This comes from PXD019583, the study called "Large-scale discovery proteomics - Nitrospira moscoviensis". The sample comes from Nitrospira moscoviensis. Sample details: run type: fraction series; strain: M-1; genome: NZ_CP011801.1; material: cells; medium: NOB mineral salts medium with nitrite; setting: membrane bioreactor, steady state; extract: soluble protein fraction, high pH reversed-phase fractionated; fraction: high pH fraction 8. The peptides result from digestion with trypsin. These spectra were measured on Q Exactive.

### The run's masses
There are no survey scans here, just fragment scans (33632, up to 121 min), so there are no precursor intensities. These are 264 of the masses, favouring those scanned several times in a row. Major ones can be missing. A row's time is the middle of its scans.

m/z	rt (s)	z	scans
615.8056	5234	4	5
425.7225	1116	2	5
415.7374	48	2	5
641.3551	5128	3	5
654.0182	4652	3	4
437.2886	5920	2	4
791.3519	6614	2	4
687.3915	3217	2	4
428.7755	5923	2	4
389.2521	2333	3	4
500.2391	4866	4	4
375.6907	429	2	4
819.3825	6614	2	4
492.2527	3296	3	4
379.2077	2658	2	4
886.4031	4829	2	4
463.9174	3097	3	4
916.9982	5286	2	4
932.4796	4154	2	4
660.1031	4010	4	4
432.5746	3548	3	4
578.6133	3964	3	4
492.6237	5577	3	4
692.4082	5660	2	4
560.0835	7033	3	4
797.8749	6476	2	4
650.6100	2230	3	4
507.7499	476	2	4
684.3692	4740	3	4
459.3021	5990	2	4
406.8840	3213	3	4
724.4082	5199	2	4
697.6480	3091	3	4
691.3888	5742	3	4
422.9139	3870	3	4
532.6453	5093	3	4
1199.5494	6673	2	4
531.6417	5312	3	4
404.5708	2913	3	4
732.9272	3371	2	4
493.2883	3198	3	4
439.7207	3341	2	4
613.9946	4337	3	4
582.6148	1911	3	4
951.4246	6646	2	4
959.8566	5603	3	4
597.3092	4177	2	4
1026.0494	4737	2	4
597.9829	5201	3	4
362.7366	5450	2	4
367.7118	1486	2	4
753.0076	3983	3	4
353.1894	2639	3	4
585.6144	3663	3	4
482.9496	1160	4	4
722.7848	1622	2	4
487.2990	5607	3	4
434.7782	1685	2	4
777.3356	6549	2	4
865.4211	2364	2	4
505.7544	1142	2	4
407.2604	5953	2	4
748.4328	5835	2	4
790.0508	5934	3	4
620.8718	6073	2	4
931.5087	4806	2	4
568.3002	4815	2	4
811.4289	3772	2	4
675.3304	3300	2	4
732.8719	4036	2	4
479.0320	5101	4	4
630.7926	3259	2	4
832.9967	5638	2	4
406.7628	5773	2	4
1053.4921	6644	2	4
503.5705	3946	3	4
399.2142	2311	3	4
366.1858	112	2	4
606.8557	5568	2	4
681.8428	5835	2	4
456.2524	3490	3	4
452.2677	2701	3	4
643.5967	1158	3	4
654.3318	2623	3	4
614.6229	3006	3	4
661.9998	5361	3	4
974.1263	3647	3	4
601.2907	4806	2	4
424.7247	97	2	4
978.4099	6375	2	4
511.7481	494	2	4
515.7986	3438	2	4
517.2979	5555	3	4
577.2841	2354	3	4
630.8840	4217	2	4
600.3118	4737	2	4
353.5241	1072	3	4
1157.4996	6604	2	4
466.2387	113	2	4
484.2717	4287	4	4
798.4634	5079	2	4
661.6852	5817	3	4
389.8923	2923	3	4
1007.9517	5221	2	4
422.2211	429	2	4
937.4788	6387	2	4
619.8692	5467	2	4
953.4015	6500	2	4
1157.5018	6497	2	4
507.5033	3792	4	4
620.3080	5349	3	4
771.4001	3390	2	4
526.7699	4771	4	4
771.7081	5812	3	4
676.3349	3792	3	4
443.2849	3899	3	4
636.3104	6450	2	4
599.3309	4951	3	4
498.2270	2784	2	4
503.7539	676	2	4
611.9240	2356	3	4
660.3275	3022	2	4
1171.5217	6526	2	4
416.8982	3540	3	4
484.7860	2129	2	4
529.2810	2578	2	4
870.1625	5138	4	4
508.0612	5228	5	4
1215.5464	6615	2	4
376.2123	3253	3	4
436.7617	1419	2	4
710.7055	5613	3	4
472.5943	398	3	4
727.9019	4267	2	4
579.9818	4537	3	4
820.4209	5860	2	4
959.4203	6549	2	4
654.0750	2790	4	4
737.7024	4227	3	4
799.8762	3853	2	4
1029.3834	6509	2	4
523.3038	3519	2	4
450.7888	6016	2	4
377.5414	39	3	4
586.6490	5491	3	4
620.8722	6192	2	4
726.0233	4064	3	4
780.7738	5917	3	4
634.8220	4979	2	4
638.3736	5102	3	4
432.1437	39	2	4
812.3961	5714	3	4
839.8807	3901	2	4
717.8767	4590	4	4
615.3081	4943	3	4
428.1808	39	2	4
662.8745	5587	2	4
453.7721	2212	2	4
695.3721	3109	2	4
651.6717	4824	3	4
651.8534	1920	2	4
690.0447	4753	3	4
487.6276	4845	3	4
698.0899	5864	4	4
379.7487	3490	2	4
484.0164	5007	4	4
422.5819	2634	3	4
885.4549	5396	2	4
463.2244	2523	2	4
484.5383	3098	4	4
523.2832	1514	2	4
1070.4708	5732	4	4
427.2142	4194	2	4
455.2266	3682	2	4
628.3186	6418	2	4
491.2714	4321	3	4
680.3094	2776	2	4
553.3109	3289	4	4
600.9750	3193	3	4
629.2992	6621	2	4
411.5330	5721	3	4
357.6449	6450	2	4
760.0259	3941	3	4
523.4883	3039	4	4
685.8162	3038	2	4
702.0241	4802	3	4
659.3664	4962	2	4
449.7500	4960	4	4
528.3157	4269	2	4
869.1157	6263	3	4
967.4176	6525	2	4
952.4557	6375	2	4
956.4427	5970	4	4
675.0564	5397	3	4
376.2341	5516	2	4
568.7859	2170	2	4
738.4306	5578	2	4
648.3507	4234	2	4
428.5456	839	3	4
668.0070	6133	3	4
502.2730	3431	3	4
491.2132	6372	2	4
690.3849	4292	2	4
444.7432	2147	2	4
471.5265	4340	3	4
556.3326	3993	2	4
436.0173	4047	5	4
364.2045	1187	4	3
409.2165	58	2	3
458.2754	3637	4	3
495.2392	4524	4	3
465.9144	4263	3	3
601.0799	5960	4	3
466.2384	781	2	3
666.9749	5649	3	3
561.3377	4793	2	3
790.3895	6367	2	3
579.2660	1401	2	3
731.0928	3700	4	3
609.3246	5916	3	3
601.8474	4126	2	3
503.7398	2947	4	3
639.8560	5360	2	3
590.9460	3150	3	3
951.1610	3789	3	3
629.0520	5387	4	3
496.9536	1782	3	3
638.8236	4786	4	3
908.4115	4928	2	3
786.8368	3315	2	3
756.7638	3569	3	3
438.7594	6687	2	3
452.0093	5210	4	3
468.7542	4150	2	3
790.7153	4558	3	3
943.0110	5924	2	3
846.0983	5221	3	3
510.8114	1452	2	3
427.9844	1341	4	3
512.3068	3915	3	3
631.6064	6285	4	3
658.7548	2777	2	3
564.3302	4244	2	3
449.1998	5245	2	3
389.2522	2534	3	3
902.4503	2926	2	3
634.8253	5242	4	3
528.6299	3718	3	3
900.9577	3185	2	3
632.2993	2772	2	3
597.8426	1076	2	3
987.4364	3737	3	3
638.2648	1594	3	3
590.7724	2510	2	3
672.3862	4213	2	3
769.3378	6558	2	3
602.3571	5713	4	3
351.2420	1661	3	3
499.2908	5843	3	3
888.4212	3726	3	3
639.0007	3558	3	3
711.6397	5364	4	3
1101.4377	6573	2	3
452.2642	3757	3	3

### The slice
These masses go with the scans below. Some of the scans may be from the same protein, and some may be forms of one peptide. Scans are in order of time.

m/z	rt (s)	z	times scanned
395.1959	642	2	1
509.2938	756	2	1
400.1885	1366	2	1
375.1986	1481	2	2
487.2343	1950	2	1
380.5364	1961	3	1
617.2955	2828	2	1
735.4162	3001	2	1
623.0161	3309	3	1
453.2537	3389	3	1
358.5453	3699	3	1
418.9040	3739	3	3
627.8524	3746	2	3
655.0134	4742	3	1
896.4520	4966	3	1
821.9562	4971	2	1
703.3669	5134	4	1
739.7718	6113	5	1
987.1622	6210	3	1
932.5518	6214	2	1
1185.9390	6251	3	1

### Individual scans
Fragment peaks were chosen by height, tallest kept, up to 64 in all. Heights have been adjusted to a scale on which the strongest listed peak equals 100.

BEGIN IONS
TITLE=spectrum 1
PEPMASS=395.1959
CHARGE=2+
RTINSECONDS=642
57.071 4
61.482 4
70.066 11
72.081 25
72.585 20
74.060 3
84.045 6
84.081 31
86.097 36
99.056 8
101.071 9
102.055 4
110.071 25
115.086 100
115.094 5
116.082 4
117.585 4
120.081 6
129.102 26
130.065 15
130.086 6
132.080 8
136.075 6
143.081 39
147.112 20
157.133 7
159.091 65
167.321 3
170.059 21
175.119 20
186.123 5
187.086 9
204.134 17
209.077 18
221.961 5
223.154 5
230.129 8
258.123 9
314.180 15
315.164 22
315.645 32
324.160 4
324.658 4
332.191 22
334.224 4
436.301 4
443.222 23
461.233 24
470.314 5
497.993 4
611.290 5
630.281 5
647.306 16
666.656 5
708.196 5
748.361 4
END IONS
Top hit: AAWEQGK
Probability correct: 99%
Other possibilities: none found
From: Methylthioribose-1-phosphate isomerase (mtnA, A0A0K2GCA0)
Identified fragments: 115.09 is a2 | 159.09 is W immonium | 143.08 is b2 | 315.65 is y5-NH3++ | 84.08 is K-NH3 immonium | 129.10 is y1-H2O | 461.23 is y4 | 443.22 is y4-H2O | 315.16 is y3-NH3 | 332.19 is y3 | 147.11 is y1 | 204.13 is y2 | 647.31 is y5 | 314.18 is y3-H2O | 258.12 is int. AW | 101.07 is Q immonium | 230.13 is int. AW-CO | 130.09 is y1-NH3 | 84.05 is E-H2O immonium | 630.28 is y5-NH3 | 186.12 is y2-H2O | 102.06 is E immonium | 324.16 is y5++

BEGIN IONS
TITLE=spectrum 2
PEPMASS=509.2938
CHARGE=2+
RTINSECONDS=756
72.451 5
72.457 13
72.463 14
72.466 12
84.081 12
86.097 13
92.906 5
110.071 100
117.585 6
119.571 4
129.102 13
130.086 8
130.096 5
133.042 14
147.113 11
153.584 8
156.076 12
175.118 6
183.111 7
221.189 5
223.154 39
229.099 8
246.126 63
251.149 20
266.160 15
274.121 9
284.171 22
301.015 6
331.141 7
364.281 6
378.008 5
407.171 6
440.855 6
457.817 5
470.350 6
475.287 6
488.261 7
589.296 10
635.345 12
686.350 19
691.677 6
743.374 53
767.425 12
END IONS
Top hit: HIEVVGVHK
Probability correct: 99%
Other possibilities: none found
From: Diaminopimelate decarboxylase (lysA, A0A0K2G781)
Identified fragments: 110.07 is H immonium | 223.15 is a2 | 284.17 is y2 | 251.15 is b2 | 266.16 is y2-H2O | 86.10 is L/I immonium | 129.10 is y1-H2O | 84.08 is K-NH3 immonium | 635.35 is b6 | 147.11 is y1 | 130.09 is y1-NH3

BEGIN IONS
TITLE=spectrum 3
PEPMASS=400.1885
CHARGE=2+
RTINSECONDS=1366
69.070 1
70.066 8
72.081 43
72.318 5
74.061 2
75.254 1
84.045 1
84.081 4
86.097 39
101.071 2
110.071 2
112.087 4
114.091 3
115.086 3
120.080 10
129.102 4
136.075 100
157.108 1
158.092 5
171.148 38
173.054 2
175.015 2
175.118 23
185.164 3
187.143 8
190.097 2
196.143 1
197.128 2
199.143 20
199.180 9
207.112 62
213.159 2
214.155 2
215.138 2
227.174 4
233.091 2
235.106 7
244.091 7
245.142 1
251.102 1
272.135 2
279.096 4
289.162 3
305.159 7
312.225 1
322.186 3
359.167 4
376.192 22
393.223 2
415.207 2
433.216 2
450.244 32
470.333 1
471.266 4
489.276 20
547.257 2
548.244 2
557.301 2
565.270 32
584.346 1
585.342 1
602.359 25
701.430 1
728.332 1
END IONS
Top hit: AYDGAFR
Probability correct: 99%
Other possibilities: none found
From: Diaminopimelate decarboxylase (lysA, A0A0K2G781)
Identified fragments: 136.08 is Y immonium | 207.11 is a2 | 450.24 is y4 | 565.27 is y5 | 175.12 is y1 | 376.19 is y3-NH3 | 120.08 is F immonium | 305.16 is y2-NH3 | 244.09 is int. DGA | 235.11 is b2 | 158.09 is y1-NH3 | 279.10 is int. YD | 112.09 is R-NH3 immonium | 322.19 is y2 | 547.26 is y5-H2O | 173.05 is int. DG | 548.24 is y5-NH3 | 393.22 is y3 | 433.22 is y4-NH3 | 251.10 is int. YD-CO | 157.11 is y1-H2O | 728.33 is y6
Probably mixed in: VVIISGGR/2 at m/z 400.75, with 199.14 is b2 | 289.16 is y3 | 312.23 is b3 | 489.28 is y5 | 602.36 is y6 | 701.43 is y7

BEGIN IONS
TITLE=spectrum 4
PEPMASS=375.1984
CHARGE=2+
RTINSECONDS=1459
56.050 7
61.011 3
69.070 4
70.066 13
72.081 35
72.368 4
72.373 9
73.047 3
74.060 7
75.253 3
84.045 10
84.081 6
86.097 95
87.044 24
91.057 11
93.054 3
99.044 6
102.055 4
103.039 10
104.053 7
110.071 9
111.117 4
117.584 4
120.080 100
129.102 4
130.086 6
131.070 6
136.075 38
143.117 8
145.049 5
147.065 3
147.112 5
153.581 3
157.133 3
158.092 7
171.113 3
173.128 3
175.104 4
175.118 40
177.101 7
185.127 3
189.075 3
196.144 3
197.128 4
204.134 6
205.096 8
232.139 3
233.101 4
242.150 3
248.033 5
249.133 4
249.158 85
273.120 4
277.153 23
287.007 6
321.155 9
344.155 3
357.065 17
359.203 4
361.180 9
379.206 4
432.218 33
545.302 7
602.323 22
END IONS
Top hit: FGIAADR
Probability correct: 99%
Other possibilities: none found
From: Diaminopimelate decarboxylase (lysA, A0A0K2G781)
Identified fragments: 120.08 is F immonium | 86.10 is L/I immonium | 175.12 is y1 | 432.22 is y4 | 602.32 is y6 | 361.18 is y3 | 143.12 is int. GI-CO | 205.10 is b2 | 177.10 is a2 | 545.30 is y5 | 158.09 is y1-NH3 | 273.12 is y2-NH3 | 242.15 is int. GIA | 171.11 is int. GI | 185.13 is int. IA | 157.13 is int. IA-CO | 344.16 is y3-NH3

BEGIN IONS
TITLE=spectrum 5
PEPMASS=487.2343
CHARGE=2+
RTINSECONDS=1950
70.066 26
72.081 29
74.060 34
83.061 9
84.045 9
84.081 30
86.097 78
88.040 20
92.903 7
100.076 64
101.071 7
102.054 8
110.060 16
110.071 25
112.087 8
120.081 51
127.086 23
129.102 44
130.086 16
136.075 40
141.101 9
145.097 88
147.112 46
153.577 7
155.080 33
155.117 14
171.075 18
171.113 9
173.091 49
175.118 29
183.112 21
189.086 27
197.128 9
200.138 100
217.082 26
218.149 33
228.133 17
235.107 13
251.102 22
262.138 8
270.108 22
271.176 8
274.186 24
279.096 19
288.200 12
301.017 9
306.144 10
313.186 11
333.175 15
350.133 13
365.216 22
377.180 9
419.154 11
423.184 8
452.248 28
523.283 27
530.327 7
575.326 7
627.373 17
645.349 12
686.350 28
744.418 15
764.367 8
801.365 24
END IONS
Top hit: ATDYASFAK
Probability correct: 99%
Other possibilities: none found
From: Methylthioribose-1-phosphate isomerase (mtnA, A0A0K2GCA0)
Identified fragments: 200.14 is y2-H2O | 145.10 is a2 | 120.08 is F immonium | 173.09 is b2 | 147.11 is y1 | 129.10 is y1-H2O | 136.08 is Y immonium | 74.06 is T immonium | 155.08 is b2-H2O | 218.15 is y2 | 84.08 is K-NH3 immonium | 686.35 is y6 | 452.25 is y4 | 523.28 is y5 | 801.37 is y7 | 365.22 is y3 | 270.11 is b3-H2O | 88.04 is D immonium | 130.09 is y1-NH3 | 350.13 is int. DYA | 306.14 is int. ASF | 377.18 is int. ASFA

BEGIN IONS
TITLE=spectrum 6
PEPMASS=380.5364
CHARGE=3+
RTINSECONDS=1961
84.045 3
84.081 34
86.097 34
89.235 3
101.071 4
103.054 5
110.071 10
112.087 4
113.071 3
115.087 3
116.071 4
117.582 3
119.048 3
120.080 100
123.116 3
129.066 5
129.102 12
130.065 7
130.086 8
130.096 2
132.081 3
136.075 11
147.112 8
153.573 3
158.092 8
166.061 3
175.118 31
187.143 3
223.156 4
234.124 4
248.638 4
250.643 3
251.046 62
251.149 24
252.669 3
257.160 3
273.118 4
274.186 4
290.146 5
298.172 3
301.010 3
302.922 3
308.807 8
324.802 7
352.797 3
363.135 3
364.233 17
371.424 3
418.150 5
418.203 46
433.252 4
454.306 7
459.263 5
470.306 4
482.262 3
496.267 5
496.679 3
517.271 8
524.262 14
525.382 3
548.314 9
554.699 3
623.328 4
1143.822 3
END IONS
Top hit: IHLC[Carbamidomethyl]VVGADR
Probability correct: 99%
Other possibilities: none found
From: Methylthioribose-1-phosphate isomerase (mtnA, A0A0K2GCA0)
Identified fragments: 418.20 is y4 | 86.10 is L/I immonium | 175.12 is y1 | 251.15 is b2 | 364.23 is b3 | 524.26 is b4 | 110.07 is H immonium | 158.09 is y1-NH3 | 517.27 is y5 | 290.15 is y2 | 496.27 is a4 | 623.33 is b5 | 273.12 is y2-NH3 | 223.16 is a2 | 112.09 is R-NH3 immonium

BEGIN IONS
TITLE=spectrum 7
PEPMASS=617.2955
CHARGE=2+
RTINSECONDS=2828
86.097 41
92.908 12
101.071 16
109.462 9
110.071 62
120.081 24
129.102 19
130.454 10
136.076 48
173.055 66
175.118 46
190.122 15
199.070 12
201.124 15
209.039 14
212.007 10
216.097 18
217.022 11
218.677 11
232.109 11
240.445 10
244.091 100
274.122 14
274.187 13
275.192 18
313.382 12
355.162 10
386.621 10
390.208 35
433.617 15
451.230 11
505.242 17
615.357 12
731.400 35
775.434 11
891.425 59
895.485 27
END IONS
Top hit: DGAVC[Carbamidomethyl]LLDQSR
Probability correct: 99%
Other possibilities: none found
From: Methylthioribose-1-phosphate isomerase (mtnA, A0A0K2GCA0)
Identified fragments: 244.09 is b3 | 173.06 is b2 | 891.43 is y7 | 175.12 is y1 | 86.10 is L/I immonium | 731.40 is y6 | 390.21 is y3 | 216.10 is a3 | 101.07 is Q immonium | 274.12 is int. C[Carbamidomethyl]L

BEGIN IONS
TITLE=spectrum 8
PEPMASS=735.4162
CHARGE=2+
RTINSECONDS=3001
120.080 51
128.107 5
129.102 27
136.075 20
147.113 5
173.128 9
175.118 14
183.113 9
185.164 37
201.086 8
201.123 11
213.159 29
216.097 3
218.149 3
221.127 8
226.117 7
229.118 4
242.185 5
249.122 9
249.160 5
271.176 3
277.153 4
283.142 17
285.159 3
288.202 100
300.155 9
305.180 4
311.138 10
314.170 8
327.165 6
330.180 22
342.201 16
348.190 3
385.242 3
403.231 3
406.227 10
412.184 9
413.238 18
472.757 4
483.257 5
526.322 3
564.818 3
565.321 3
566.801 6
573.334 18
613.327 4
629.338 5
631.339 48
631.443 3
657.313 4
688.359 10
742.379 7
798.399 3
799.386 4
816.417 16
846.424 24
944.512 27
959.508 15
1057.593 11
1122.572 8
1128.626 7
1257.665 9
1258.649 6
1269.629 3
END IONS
Top hit: LVEALKQDGIDIR
Probability correct: 99%
Other possibilities: none found
From: Diaminopimelate decarboxylase (lysA, A0A0K2G781)
Identified fragments: 288.20 is y2 | 185.16 is a2 | 213.16 is b2 | 944.51 is y8 | 413.24 is b4 | 573.33 is y5 | 342.20 is b3 | 816.42 is y7 | 175.12 is y1 | 1057.59 is y9 | 688.36 is y6 | 300.16 is int. VEA | 1257.67 is y11 | 201.09 is int. EA | 314.17 is int. EAL | 1128.63 is y10 | 242.19 is int. LK | 629.34 is y11++ | 799.39 is y7-NH3 | 229.12 is int. VE | 472.76 is y8++ | 403.23 is y3 | 271.18 is y2-NH3 | 798.40 is y7-H2O | 385.24 is a4 | 565.32 is y10++ M+1 | 526.32 is b5 | 564.82 is y10++
Probably mixed in: VTFYLSQPQTSAK/2 at m/z 735.38, with 147.11 is y1 | 201.12 is b2 | 218.15 is y2 | 305.18 is y3 | 348.19 is b3 | 406.23 is y4 | 631.34 is y6 | 846.42 is y8 | 959.51 is y9 | 1122.57 is y10

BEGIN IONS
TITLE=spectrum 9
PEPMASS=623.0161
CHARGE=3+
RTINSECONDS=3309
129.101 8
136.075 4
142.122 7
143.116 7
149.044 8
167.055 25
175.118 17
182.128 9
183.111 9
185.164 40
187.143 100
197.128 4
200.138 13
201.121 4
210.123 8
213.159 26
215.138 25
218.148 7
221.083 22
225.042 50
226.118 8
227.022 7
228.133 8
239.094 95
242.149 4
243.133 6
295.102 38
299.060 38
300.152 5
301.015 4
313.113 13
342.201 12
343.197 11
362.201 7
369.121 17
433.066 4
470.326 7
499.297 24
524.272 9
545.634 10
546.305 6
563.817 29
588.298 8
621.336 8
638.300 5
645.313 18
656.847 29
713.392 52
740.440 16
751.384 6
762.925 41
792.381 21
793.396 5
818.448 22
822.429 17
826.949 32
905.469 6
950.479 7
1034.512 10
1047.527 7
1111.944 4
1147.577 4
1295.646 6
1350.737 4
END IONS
Top hit: TIQVIADETRPVLQGAR
Probability correct: 99%
Other possibilities: none found
From: Methylthioribose-1-phosphate isomerase (mtnA, A0A0K2GCA0)
Identified fragments: 187.14 is a2 | 713.39 is y13++ | 762.93 is y14++ | 826.95 is y15++ | 563.82 is y10++ | 656.85 is y12++ | 215.14 is b2 | 499.30 is y9++ | 818.45 is y15-NH3++ | 175.12 is y1 | 740.44 is y7 | 343.20 is b3 | 621.34 is y11++ | 300.15 is int. IAD | 197.13 is b2-H2O
Probably mixed in: VIEIFGPEASGK/2 at m/z 623.83, with 213.16 is b2 | 342.20 is b3 | 362.20 is y4 | 588.30 is y6 | 645.31 is y7 | 792.38 is y8 | 905.47 is y9 | 1034.51 is y10

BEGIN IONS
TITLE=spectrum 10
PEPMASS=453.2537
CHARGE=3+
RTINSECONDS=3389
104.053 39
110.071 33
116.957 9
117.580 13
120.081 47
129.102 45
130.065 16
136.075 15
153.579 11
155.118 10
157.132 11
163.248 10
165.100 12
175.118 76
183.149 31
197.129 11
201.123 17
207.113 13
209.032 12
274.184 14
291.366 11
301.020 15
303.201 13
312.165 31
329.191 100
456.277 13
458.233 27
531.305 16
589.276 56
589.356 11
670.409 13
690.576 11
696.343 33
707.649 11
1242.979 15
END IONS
Top hit: DLKVTLVMEPGR
Probability correct: 99%
Other possibilities: none found
From: Diaminopimelate decarboxylase (lysA, A0A0K2G781)
Identified fragments: 329.19 is y3 | 175.12 is y1 | 589.28 is y5 | 104.05 is M immonium | 312.17 is y3-NH3 | 458.23 is y4 | 201.12 is a2 | 456.28 is b4 | 670.41 is b6 | 165.10 is y3++

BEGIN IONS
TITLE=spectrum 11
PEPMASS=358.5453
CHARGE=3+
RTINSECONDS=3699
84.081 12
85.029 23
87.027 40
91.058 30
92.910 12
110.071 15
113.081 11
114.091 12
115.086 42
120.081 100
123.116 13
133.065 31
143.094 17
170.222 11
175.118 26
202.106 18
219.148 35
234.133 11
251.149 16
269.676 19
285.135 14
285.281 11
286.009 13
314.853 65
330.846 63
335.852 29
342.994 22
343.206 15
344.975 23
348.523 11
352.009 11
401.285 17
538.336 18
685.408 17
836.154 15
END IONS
Top hit: AAFVFHLLR
Probability correct: 99%
Other possibilities: none found
From: Putative Peptidase M (NITMOv2_4439, A0A0K2GIM5)
Identified fragments: 120.08 is F immonium | 115.09 is a2 | 175.12 is y1 | 269.68 is y4++ | 538.34 is y4 | 401.29 is y3 | 685.41 is y5 | 110.07 is H immonium | 343.21 is y5++

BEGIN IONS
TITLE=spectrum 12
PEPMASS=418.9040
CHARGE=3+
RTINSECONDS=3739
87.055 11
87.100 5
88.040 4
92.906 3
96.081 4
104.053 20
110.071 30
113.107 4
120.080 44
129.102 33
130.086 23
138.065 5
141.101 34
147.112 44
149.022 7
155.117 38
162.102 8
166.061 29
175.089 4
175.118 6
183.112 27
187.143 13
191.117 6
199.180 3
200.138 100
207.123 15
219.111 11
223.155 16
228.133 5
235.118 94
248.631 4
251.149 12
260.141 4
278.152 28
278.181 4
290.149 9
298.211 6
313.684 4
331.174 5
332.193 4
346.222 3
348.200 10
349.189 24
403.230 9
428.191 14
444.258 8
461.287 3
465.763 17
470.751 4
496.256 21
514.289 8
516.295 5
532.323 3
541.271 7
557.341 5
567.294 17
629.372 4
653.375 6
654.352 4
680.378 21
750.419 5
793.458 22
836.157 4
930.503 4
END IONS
Top hit: NIPHIIAFAMK
Probability correct: 99%
Other possibilities: none found
From: Diaminopimelate decarboxylase (lysA, A0A0K2G781)
Identified fragments: 200.14 is a2 | 235.12 is int. PH | 120.08 is F immonium | 147.11 is y1 | 129.10 is y1-H2O | 110.07 is H immonium | 278.15 is y2 | 349.19 is y3 | 130.09 is y1-NH3 | 793.46 is y7 | 496.26 is y4 | 680.38 is y6 | 104.05 is M immonium | 567.29 is y5 | 465.76 is y8++ | 223.16 is int. HI-CO | 207.12 is int. PH-CO | 251.15 is int. HI | 219.11 is int. AF | 87.06 is a1 | 348.20 is int. IPH | 290.15 is int. AFA | 403.23 is int. IAFA | 514.29 is y9++ | 191.12 is int. AF-CO | 298.21 is int. IIA | 228.13 is b2 | 260.14 is y2-H2O | 248.63 is y4++ | 332.19 is int. IAF | 461.29 is int. IPHI | 532.32 is int. PHIIA

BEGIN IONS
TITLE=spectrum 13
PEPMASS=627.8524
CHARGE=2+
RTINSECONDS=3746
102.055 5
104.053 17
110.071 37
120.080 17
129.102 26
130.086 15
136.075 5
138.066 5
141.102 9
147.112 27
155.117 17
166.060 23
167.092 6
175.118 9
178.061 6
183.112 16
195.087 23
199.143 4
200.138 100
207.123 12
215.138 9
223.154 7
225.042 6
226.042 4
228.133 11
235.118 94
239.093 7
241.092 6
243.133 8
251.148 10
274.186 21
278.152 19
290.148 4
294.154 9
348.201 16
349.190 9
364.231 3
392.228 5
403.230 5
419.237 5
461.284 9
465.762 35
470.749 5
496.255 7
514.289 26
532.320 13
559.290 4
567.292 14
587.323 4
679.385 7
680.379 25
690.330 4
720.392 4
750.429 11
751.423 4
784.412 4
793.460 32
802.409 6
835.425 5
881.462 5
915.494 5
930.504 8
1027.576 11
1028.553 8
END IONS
Same neutral mass as scan 12, in a different charge state and at about the same time. Shared peaks include scan 12's y2, y3, y4, y5, y6, y7, y8++ and y9++.
Top hit: NIPHIIAFAMK
Probability correct: 99%
Other possibilities: none found
From: Diaminopimelate decarboxylase (lysA, A0A0K2G781)
Identified fragments: 200.14 is a2 | 235.12 is int. PH | 110.07 is H immonium | 465.76 is y8++ | 793.46 is y7 | 147.11 is y1 | 129.10 is y1-H2O | 514.29 is y9++ | 680.38 is y6 | 278.15 is y2 | 120.08 is F immonium | 104.05 is M immonium | 348.20 is int. IPH | 130.09 is y1-NH3 | 567.29 is y5 | 532.32 is int. PHIIA | 207.12 is int. PH-CO | 228.13 is b2 | 1027.58 is y9 | 251.15 is int. HI | 461.28 is int. IPHI | 349.19 is y3 | 223.15 is int. HI-CO | 496.26 is y4 | 679.39 is int. PHIIAF | 403.23 is int. IAFA | 290.15 is int. AFA | 364.23 is int. HII

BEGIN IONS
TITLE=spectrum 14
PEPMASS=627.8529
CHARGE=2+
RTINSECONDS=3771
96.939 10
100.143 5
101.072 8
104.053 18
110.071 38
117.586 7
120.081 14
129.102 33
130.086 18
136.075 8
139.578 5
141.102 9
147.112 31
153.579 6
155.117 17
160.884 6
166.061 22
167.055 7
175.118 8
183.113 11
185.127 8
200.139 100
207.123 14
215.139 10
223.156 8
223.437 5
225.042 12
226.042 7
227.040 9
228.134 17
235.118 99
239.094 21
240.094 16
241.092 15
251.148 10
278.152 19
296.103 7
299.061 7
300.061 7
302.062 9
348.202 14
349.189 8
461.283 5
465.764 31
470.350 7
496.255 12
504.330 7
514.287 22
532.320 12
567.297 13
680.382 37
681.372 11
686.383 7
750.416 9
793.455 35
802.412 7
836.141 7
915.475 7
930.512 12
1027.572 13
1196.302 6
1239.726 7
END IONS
Same precursor as scan 13 and at about the same time. Shared peaks include that scan's y3, y4, y5, y6, y7, y8++, y9 and y9++.
Top hit: NIPHIIAFAMK
Probability correct: 99%
Other possibilities: none found
From: Diaminopimelate decarboxylase (lysA, A0A0K2G781)
Identified fragments: 200.14 is a2 | 235.12 is int. PH | 110.07 is H immonium | 680.38 is y6 | 793.46 is y7 | 129.10 is y1-H2O | 147.11 is y1 | 465.76 is y8++ | 514.29 is y9++ | 278.15 is y2 | 104.05 is M immonium | 130.09 is y1-NH3 | 228.13 is b2 | 120.08 is F immonium | 207.12 is int. PH-CO | 348.20 is int. IPH | 567.30 is y5 | 1027.57 is y9 | 930.51 is y8 | 496.26 is y4 | 532.32 is int. PHIIA | 251.15 is int. HI | 349.19 is y3 | 185.13 is int. IA | 223.16 is int. HI-CO | 461.28 is int. IPHI

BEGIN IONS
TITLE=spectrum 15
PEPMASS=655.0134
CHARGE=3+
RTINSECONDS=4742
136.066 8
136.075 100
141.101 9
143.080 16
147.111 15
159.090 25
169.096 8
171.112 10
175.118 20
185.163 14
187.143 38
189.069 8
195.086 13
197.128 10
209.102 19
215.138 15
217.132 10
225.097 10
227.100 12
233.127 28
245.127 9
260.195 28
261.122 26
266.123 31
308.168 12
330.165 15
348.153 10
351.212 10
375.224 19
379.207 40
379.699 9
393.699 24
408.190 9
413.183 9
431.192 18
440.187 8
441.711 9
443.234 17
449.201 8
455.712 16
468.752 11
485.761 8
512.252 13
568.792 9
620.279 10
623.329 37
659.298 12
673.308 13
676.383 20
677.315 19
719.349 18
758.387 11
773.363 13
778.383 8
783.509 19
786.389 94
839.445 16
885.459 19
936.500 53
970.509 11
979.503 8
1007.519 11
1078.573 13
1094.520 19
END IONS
Top hit: AHGIPFYVAAPYSTIDLK
Probability correct: 99%
Other possibilities: none found
From: Methylthioribose-1-phosphate isomerase (mtnA, A0A0K2GCA0)
Identified fragments: 136.08 is Y immonium | 786.39 is b7 | 936.50 is y8 | 379.21 is b4 | 187.14 is int. TI-CO | 623.33 is b6 | 266.12 is b3 | 260.20 is y2 | 233.13 is int. PY-CO | 261.12 is int. PY | 393.70 is b7++ | 676.38 is y6 | 885.46 is b8 | 375.22 is y3 | 209.10 is b2 | 443.23 is b8++ | 143.08 is int. AA | 839.45 is y7 | 330.17 is int. TID | 147.11 is y1 | 215.14 is int. TI | 1078.57 is y10 | 195.09 is int. HG | 308.17 is int. HGI | 468.75 is y8++ | 171.11 is int. GI | 351.21 is a4 | 197.13 is int. TI-H2O | 217.13 is int. PF-CO | 348.15 is int. PYS | 408.19 is int. PFY | 245.13 is int. PF | 141.10 is int. AP-CO | 169.10 is int. AP | 449.20 is int. PYST

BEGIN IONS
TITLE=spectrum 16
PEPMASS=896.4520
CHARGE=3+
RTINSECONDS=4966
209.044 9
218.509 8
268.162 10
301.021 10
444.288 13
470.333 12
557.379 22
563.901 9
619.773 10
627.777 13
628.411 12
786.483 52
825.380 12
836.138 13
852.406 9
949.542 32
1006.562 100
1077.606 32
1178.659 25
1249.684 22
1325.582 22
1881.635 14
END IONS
Top hit: DGQTVLTHC[Carbamidomethyl]NAGALATAGYGTALGVIR
Probability correct: 90%
Other possibilities: none found
From: Methylthioribose-1-phosphate isomerase (mtnA, A0A0K2GCA0)
Identified fragments: 1006.56 is y10 | 786.48 is y8 | 1077.61 is y11 | 949.54 is y9 | 1178.66 is y12 | 1325.58 is b13 | 1249.68 is y13 | 557.38 is y5 | 627.78 is b12++ | 444.29 is y4 | 628.41 is y6 | 852.41 is b8

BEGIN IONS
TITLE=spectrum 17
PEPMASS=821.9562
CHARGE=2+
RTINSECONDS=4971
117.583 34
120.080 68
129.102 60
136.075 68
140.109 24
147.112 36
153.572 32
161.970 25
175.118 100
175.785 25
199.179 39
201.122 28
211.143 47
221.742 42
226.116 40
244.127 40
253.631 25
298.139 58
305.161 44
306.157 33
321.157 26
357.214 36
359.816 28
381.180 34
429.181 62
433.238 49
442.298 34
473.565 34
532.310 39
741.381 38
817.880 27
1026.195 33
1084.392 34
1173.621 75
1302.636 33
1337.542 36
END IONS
Top hit: LSVGLPTGWTVVTQGK
Probability correct: 90%
Other possibilities: none found
From: Putative Peptidase M (NITMOv2_4439, A0A0K2GIM5)
Identified fragments: 1173.62 is y11 | 129.10 is y1-H2O | 433.24 is y4 | 532.31 is y5 | 147.11 is y1 | 357.21 is b4 | 201.12 is b2

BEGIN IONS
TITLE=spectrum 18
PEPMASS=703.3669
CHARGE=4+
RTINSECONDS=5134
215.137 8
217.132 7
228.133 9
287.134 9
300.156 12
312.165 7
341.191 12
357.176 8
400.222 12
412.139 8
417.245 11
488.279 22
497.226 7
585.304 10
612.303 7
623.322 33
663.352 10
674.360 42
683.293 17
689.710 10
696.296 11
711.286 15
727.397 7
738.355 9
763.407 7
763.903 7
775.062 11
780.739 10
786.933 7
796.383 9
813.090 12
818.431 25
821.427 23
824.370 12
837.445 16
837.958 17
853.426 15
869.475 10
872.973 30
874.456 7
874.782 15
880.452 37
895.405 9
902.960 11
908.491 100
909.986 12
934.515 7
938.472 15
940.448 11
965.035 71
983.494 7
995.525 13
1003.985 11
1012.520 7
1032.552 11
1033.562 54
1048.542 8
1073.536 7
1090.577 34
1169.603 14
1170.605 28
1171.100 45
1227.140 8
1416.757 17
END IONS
Top hit: AVGEIC[Carbamidomethyl]NHLAATRPTAVNLFWAIER at M+1
Probability correct: 99%
Other possibilities: none found
From: Methylthioribose-1-phosphate isomerase (mtnA, A0A0K2GCA0)
Identified fragments: 908.49 is y16++ | 965.04 is y17++ | 1033.56 is y18++ | 1171.10 is y20++ M+1 | 674.36 is y5 | 880.45 is y23+++ | 1090.58 is y19++ | 872.97 is y15++ | 1170.61 is y20++ | 818.43 is y21+++ | 821.43 is y6 | 488.28 is y4 | 1416.76 is y12 | 837.45 is y14++ | 938.47 is b18++ | 300.16 is int. GEI | 400.22 is y3-NH3 | 417.25 is y3 | 780.74 is y20+++ | 228.13 is b3 | 287.13 is y2-NH3 | 412.14 is int. C[Carbamidomethyl]NH | 1048.54 is y8 | 1227.14 is y21++ | 357.18 is b4 | 934.52 is y7 | 727.40 is y19+++ | 786.93 is y13++

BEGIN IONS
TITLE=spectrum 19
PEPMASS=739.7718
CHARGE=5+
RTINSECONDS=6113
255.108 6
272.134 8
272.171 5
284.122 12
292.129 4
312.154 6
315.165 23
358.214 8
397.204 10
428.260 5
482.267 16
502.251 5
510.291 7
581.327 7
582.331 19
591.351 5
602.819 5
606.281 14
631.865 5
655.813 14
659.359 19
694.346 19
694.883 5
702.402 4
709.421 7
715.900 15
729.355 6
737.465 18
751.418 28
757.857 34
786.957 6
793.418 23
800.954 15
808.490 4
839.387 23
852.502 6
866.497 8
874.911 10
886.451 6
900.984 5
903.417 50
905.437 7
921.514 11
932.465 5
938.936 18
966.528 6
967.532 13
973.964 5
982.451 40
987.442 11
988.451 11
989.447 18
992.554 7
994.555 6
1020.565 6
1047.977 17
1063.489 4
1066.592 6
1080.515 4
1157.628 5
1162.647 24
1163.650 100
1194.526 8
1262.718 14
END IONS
Top hit: DRPLPDVKPGELLAVMSAGAYGFVMSSNYNSRPR
Probability correct: 99%
Other possibilities: none found
From: Diaminopimelate decarboxylase (lysA, A0A0K2G781)
Identified fragments: 903.42 is y16++ | 982.45 is y18++ | 757.86 is y13++ | 751.42 is b14++ | 793.42 is b7 | 839.39 is y14++ | 659.36 is b12++ | 694.35 is b6 | 938.94 is y17++ | 1047.98 is y19++ | 482.27 is b4 | 800.95 is b15++ | 715.90 is b13++ | 606.28 is y10++ | 655.81 is y11++ | 284.12 is int. PGE | 921.51 is b8 | 874.91 is y15++ | 397.20 is int. PGEL | 1194.53 is y10-NH3 | 272.13 is b2 | 510.29 is int. PGELL | 581.33 is int. PGELLA | 729.36 is y12++ | 255.11 is b2-NH3 | 312.15 is int. PDV | 272.17 is y2 | 900.98 is b17-H2O++ | 602.82 is b11++ | 1080.52 is y9 | 1063.49 is y9-NH3 | 292.13 is int. GAY
Probably mixed in: SQVPVDLFMSILK/2 at m/z 738.91, with 315.17 is b3 | 591.35 is y5 | 966.53 is y8 | 1162.65 is y10

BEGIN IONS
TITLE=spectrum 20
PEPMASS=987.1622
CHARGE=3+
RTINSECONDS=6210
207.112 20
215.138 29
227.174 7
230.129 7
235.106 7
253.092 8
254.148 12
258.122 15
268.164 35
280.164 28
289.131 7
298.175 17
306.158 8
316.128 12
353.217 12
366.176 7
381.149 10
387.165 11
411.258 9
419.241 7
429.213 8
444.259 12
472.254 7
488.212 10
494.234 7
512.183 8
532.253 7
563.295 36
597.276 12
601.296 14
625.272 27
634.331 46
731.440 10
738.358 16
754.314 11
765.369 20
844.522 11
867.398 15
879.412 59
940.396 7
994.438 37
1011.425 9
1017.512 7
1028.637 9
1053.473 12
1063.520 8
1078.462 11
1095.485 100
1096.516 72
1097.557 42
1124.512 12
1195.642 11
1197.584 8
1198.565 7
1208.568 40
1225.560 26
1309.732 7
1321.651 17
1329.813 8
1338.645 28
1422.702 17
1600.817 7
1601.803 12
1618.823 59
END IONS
Top hit: LTAWELMQDHIPVTLITDNMAGSLMR at M+3
Probability correct: 99%
Other possibilities: none found
From: Methylthioribose-1-phosphate isomerase (mtnA, A0A0K2GCA0)
Identified fragments: 1095.49 is y10 | 879.41 is y8 | 1618.82 is y15 | 634.33 is y6 | 1208.57 is y11 | 994.44 is y9 | 563.30 is y5 | 268.16 is b3-H2O | 215.14 is b2 | 280.16 is int. PVT-H2O | 1338.65 is b11 | 1225.56 is b10 | 765.37 is y7 | 1321.65 is y12 | 1422.70 is y13 | 298.18 is int. PVT | 258.12 is int. AW | 601.30 is b5 | 444.26 is a4 | 316.13 is int. WE | 1601.80 is y15-NH3 | 387.17 is int. AWE | 1078.46 is y10-NH3 | 488.21 is int. TAWE | 381.15 is int. QDH | 411.26 is int. IPVT | 306.16 is y2 | 1197.58 is b21++ | 429.21 is int. WEL | 253.09 is int. DH | 230.13 is int. AW-CO | 419.24 is y3 | 366.18 is int. DHI | 472.25 is b4 | 289.13 is y2-NH3 | 494.23 is int. QDHI | 1600.82 is y15-H2O | 227.17 is int. LI

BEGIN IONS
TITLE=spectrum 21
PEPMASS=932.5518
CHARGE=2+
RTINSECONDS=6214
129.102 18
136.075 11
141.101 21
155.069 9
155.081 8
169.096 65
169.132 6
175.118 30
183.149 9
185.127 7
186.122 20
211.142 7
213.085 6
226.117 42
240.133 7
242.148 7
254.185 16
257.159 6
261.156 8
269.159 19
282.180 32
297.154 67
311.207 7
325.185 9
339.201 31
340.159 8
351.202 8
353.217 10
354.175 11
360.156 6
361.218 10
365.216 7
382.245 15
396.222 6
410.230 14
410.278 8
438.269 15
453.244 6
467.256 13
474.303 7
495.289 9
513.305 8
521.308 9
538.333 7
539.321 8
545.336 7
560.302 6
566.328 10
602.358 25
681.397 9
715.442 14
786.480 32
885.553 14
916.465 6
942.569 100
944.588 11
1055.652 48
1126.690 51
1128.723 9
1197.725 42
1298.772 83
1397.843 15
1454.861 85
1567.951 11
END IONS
Top hit: GAPAIGVTAALGVALGALSVR
Probability correct: 99%
Other possibilities: none found
From: Methylthioribose-1-phosphate isomerase (mtnA, A0A0K2GCA0)
Identified fragments: 942.57 is y10 | 1454.86 is y16 | 1298.77 is y14 | 297.15 is b4 | 169.10 is int. AP | 1126.69 is y12 | 1055.65 is y11 | 1197.73 is y13 | 226.12 is b3 | 282.18 is int. PAI | 786.48 is y8 | 339.20 is int. PAIG | 175.12 is y1 | 602.36 is y6 | 141.10 is int. AP-CO | 269.16 is a4 | 1397.84 is y15 | 438.27 is int. PAIGV | 715.44 is y7 | 885.55 is y9 | 467.26 is b6 | 1567.95 is y17 | 353.22 is int. APAI | 566.33 is b7 | 361.22 is y3 | 474.30 is y4 | 538.33 is a7 | 545.34 is y5 | 242.15 is int. AIG | 240.13 is int. APA | 185.13 is int. AI | 257.16 is y2-NH3

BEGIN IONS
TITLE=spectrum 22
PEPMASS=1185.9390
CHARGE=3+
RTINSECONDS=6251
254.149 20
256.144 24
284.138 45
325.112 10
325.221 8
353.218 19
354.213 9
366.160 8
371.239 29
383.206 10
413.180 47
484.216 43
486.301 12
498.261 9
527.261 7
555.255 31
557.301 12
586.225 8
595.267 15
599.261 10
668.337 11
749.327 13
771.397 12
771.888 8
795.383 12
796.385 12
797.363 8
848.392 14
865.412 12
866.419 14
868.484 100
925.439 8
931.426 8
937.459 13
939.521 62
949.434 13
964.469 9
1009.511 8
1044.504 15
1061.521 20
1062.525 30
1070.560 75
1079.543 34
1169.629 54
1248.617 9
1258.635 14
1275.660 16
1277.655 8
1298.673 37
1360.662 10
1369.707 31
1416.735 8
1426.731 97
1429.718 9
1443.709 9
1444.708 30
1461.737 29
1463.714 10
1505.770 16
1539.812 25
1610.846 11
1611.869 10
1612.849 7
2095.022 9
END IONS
Top hit: QQGSDLHVTLPVWPWEAALGAEVMAPTLGEPVR at M+1
Probability correct: 99%
Other possibilities: none found
From: Chaperone protein DnaJ (dnaJ, A0A0K2GHP4)
Identified fragments: 868.48 is y8 | 1426.73 is y14 | 1070.56 is y10 | 939.52 is y9 | 1169.63 is y11 | 413.18 is int. PWE | 284.14 is int. WP | 484.22 is int. PWEA | 1298.67 is y12 | 1079.54 is b10 | 1369.71 is y13 | 555.26 is int. PWEAA | 1444.71 is b13-NH3 | 1062.53 is b10-NH3 | 1461.74 is b13 | 371.24 is y3 | 1539.81 is y15 | 256.14 is int. WP-CO | 1275.66 is b12 | 866.42 is b8 M+1 | 1258.64 is b12-NH3 | 848.39 is b8-NH3 | 937.46 is b16++ | 949.43 is b9-NH3 | 557.30 is y5 | 796.39 is int. PVWPWE M+1 | 865.41 is b8 | 795.38 is int. PVWPWE | 668.34 is int. PWEAAL | 1610.85 is y16 | 383.21 is int. PVW | 599.26 is int. WPWE | 354.21 is y3-NH3 | 964.47 is b17-NH3++

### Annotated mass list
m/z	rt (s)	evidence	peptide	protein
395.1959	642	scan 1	AAWEQGK	mtnA
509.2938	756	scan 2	HIEVVGVHK	lysA
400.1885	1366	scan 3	AYDGAFR	lysA
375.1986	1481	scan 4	FGIAADR	lysA
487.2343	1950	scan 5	ATDYASFAK	mtnA
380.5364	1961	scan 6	IHLC[Carbamidomethyl]VVGADR	mtnA
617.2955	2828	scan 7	DGAVC[Carbamidomethyl]LLDQSR	mtnA
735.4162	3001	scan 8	LVEALKQDGIDIR	lysA
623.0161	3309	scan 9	TIQVIADETRPVLQGAR	mtnA
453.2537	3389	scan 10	DLKVTLVMEPGR	lysA
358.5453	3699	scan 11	AAFVFHLLR	Putative Peptidase M (A0A0K2GIM5)
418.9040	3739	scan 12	NIPHIIAFAMK	lysA
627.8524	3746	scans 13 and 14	NIPHIIAFAMK	lysA
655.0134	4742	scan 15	AHGIPFYVAAPYSTIDLK	mtnA
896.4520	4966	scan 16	DGQTVLTHC[Carbamidomethyl]NAGALATAGYGTALGVIR	mtnA
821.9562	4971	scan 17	LSVGLPTGWTVVTQGK	Putative Peptidase M (A0A0K2GIM5)
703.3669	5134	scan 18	AVGEIC[Carbamidomethyl]NHLAATRPTAVNLFWAIER at M+1	mtnA
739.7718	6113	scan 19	DRPLPDVKPGELLAVMSAGAYGFVMSSNYNSRPR	lysA
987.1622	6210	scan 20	LTAWELMQDHIPVTLITDNMAGSLMR at M+3	mtnA
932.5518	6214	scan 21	GAPAIGVTAALGVALGALSVR	mtnA
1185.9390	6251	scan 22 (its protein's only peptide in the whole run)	QQGSDLHVTLPVWPWEAALGAEVMAPTLGEPVR at M+1	dnaJ (rests on one peptide)

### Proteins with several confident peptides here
- Scans 1, 5, 6, 7, 9, 15, 16, 18, 20 and 21: 10 peptides of Methylthioribose-1-phosphate isomerase (mtnA, A0A0K2GCA0). These scans cover residues 9-19, 46-100, 148-224, 228-237 and 259-276 of its 342 residues.
- Scans 2, 3, 4, 8, 10, 12, 13, 14 and 19: 7 peptides of Diaminopimelate decarboxylase (lysA, A0A0K2G781). These scans cover residues 43-60, 171-177, 190-198, 220-232, 265-276 and 353-386 of its 420 residues.
- Scans 11 and 17: 2 peptides of Putative Peptidase M (NITMOv2_4439, A0A0K2GIM5). These scans cover residues 183-198 and 405-413 of its 733 residues.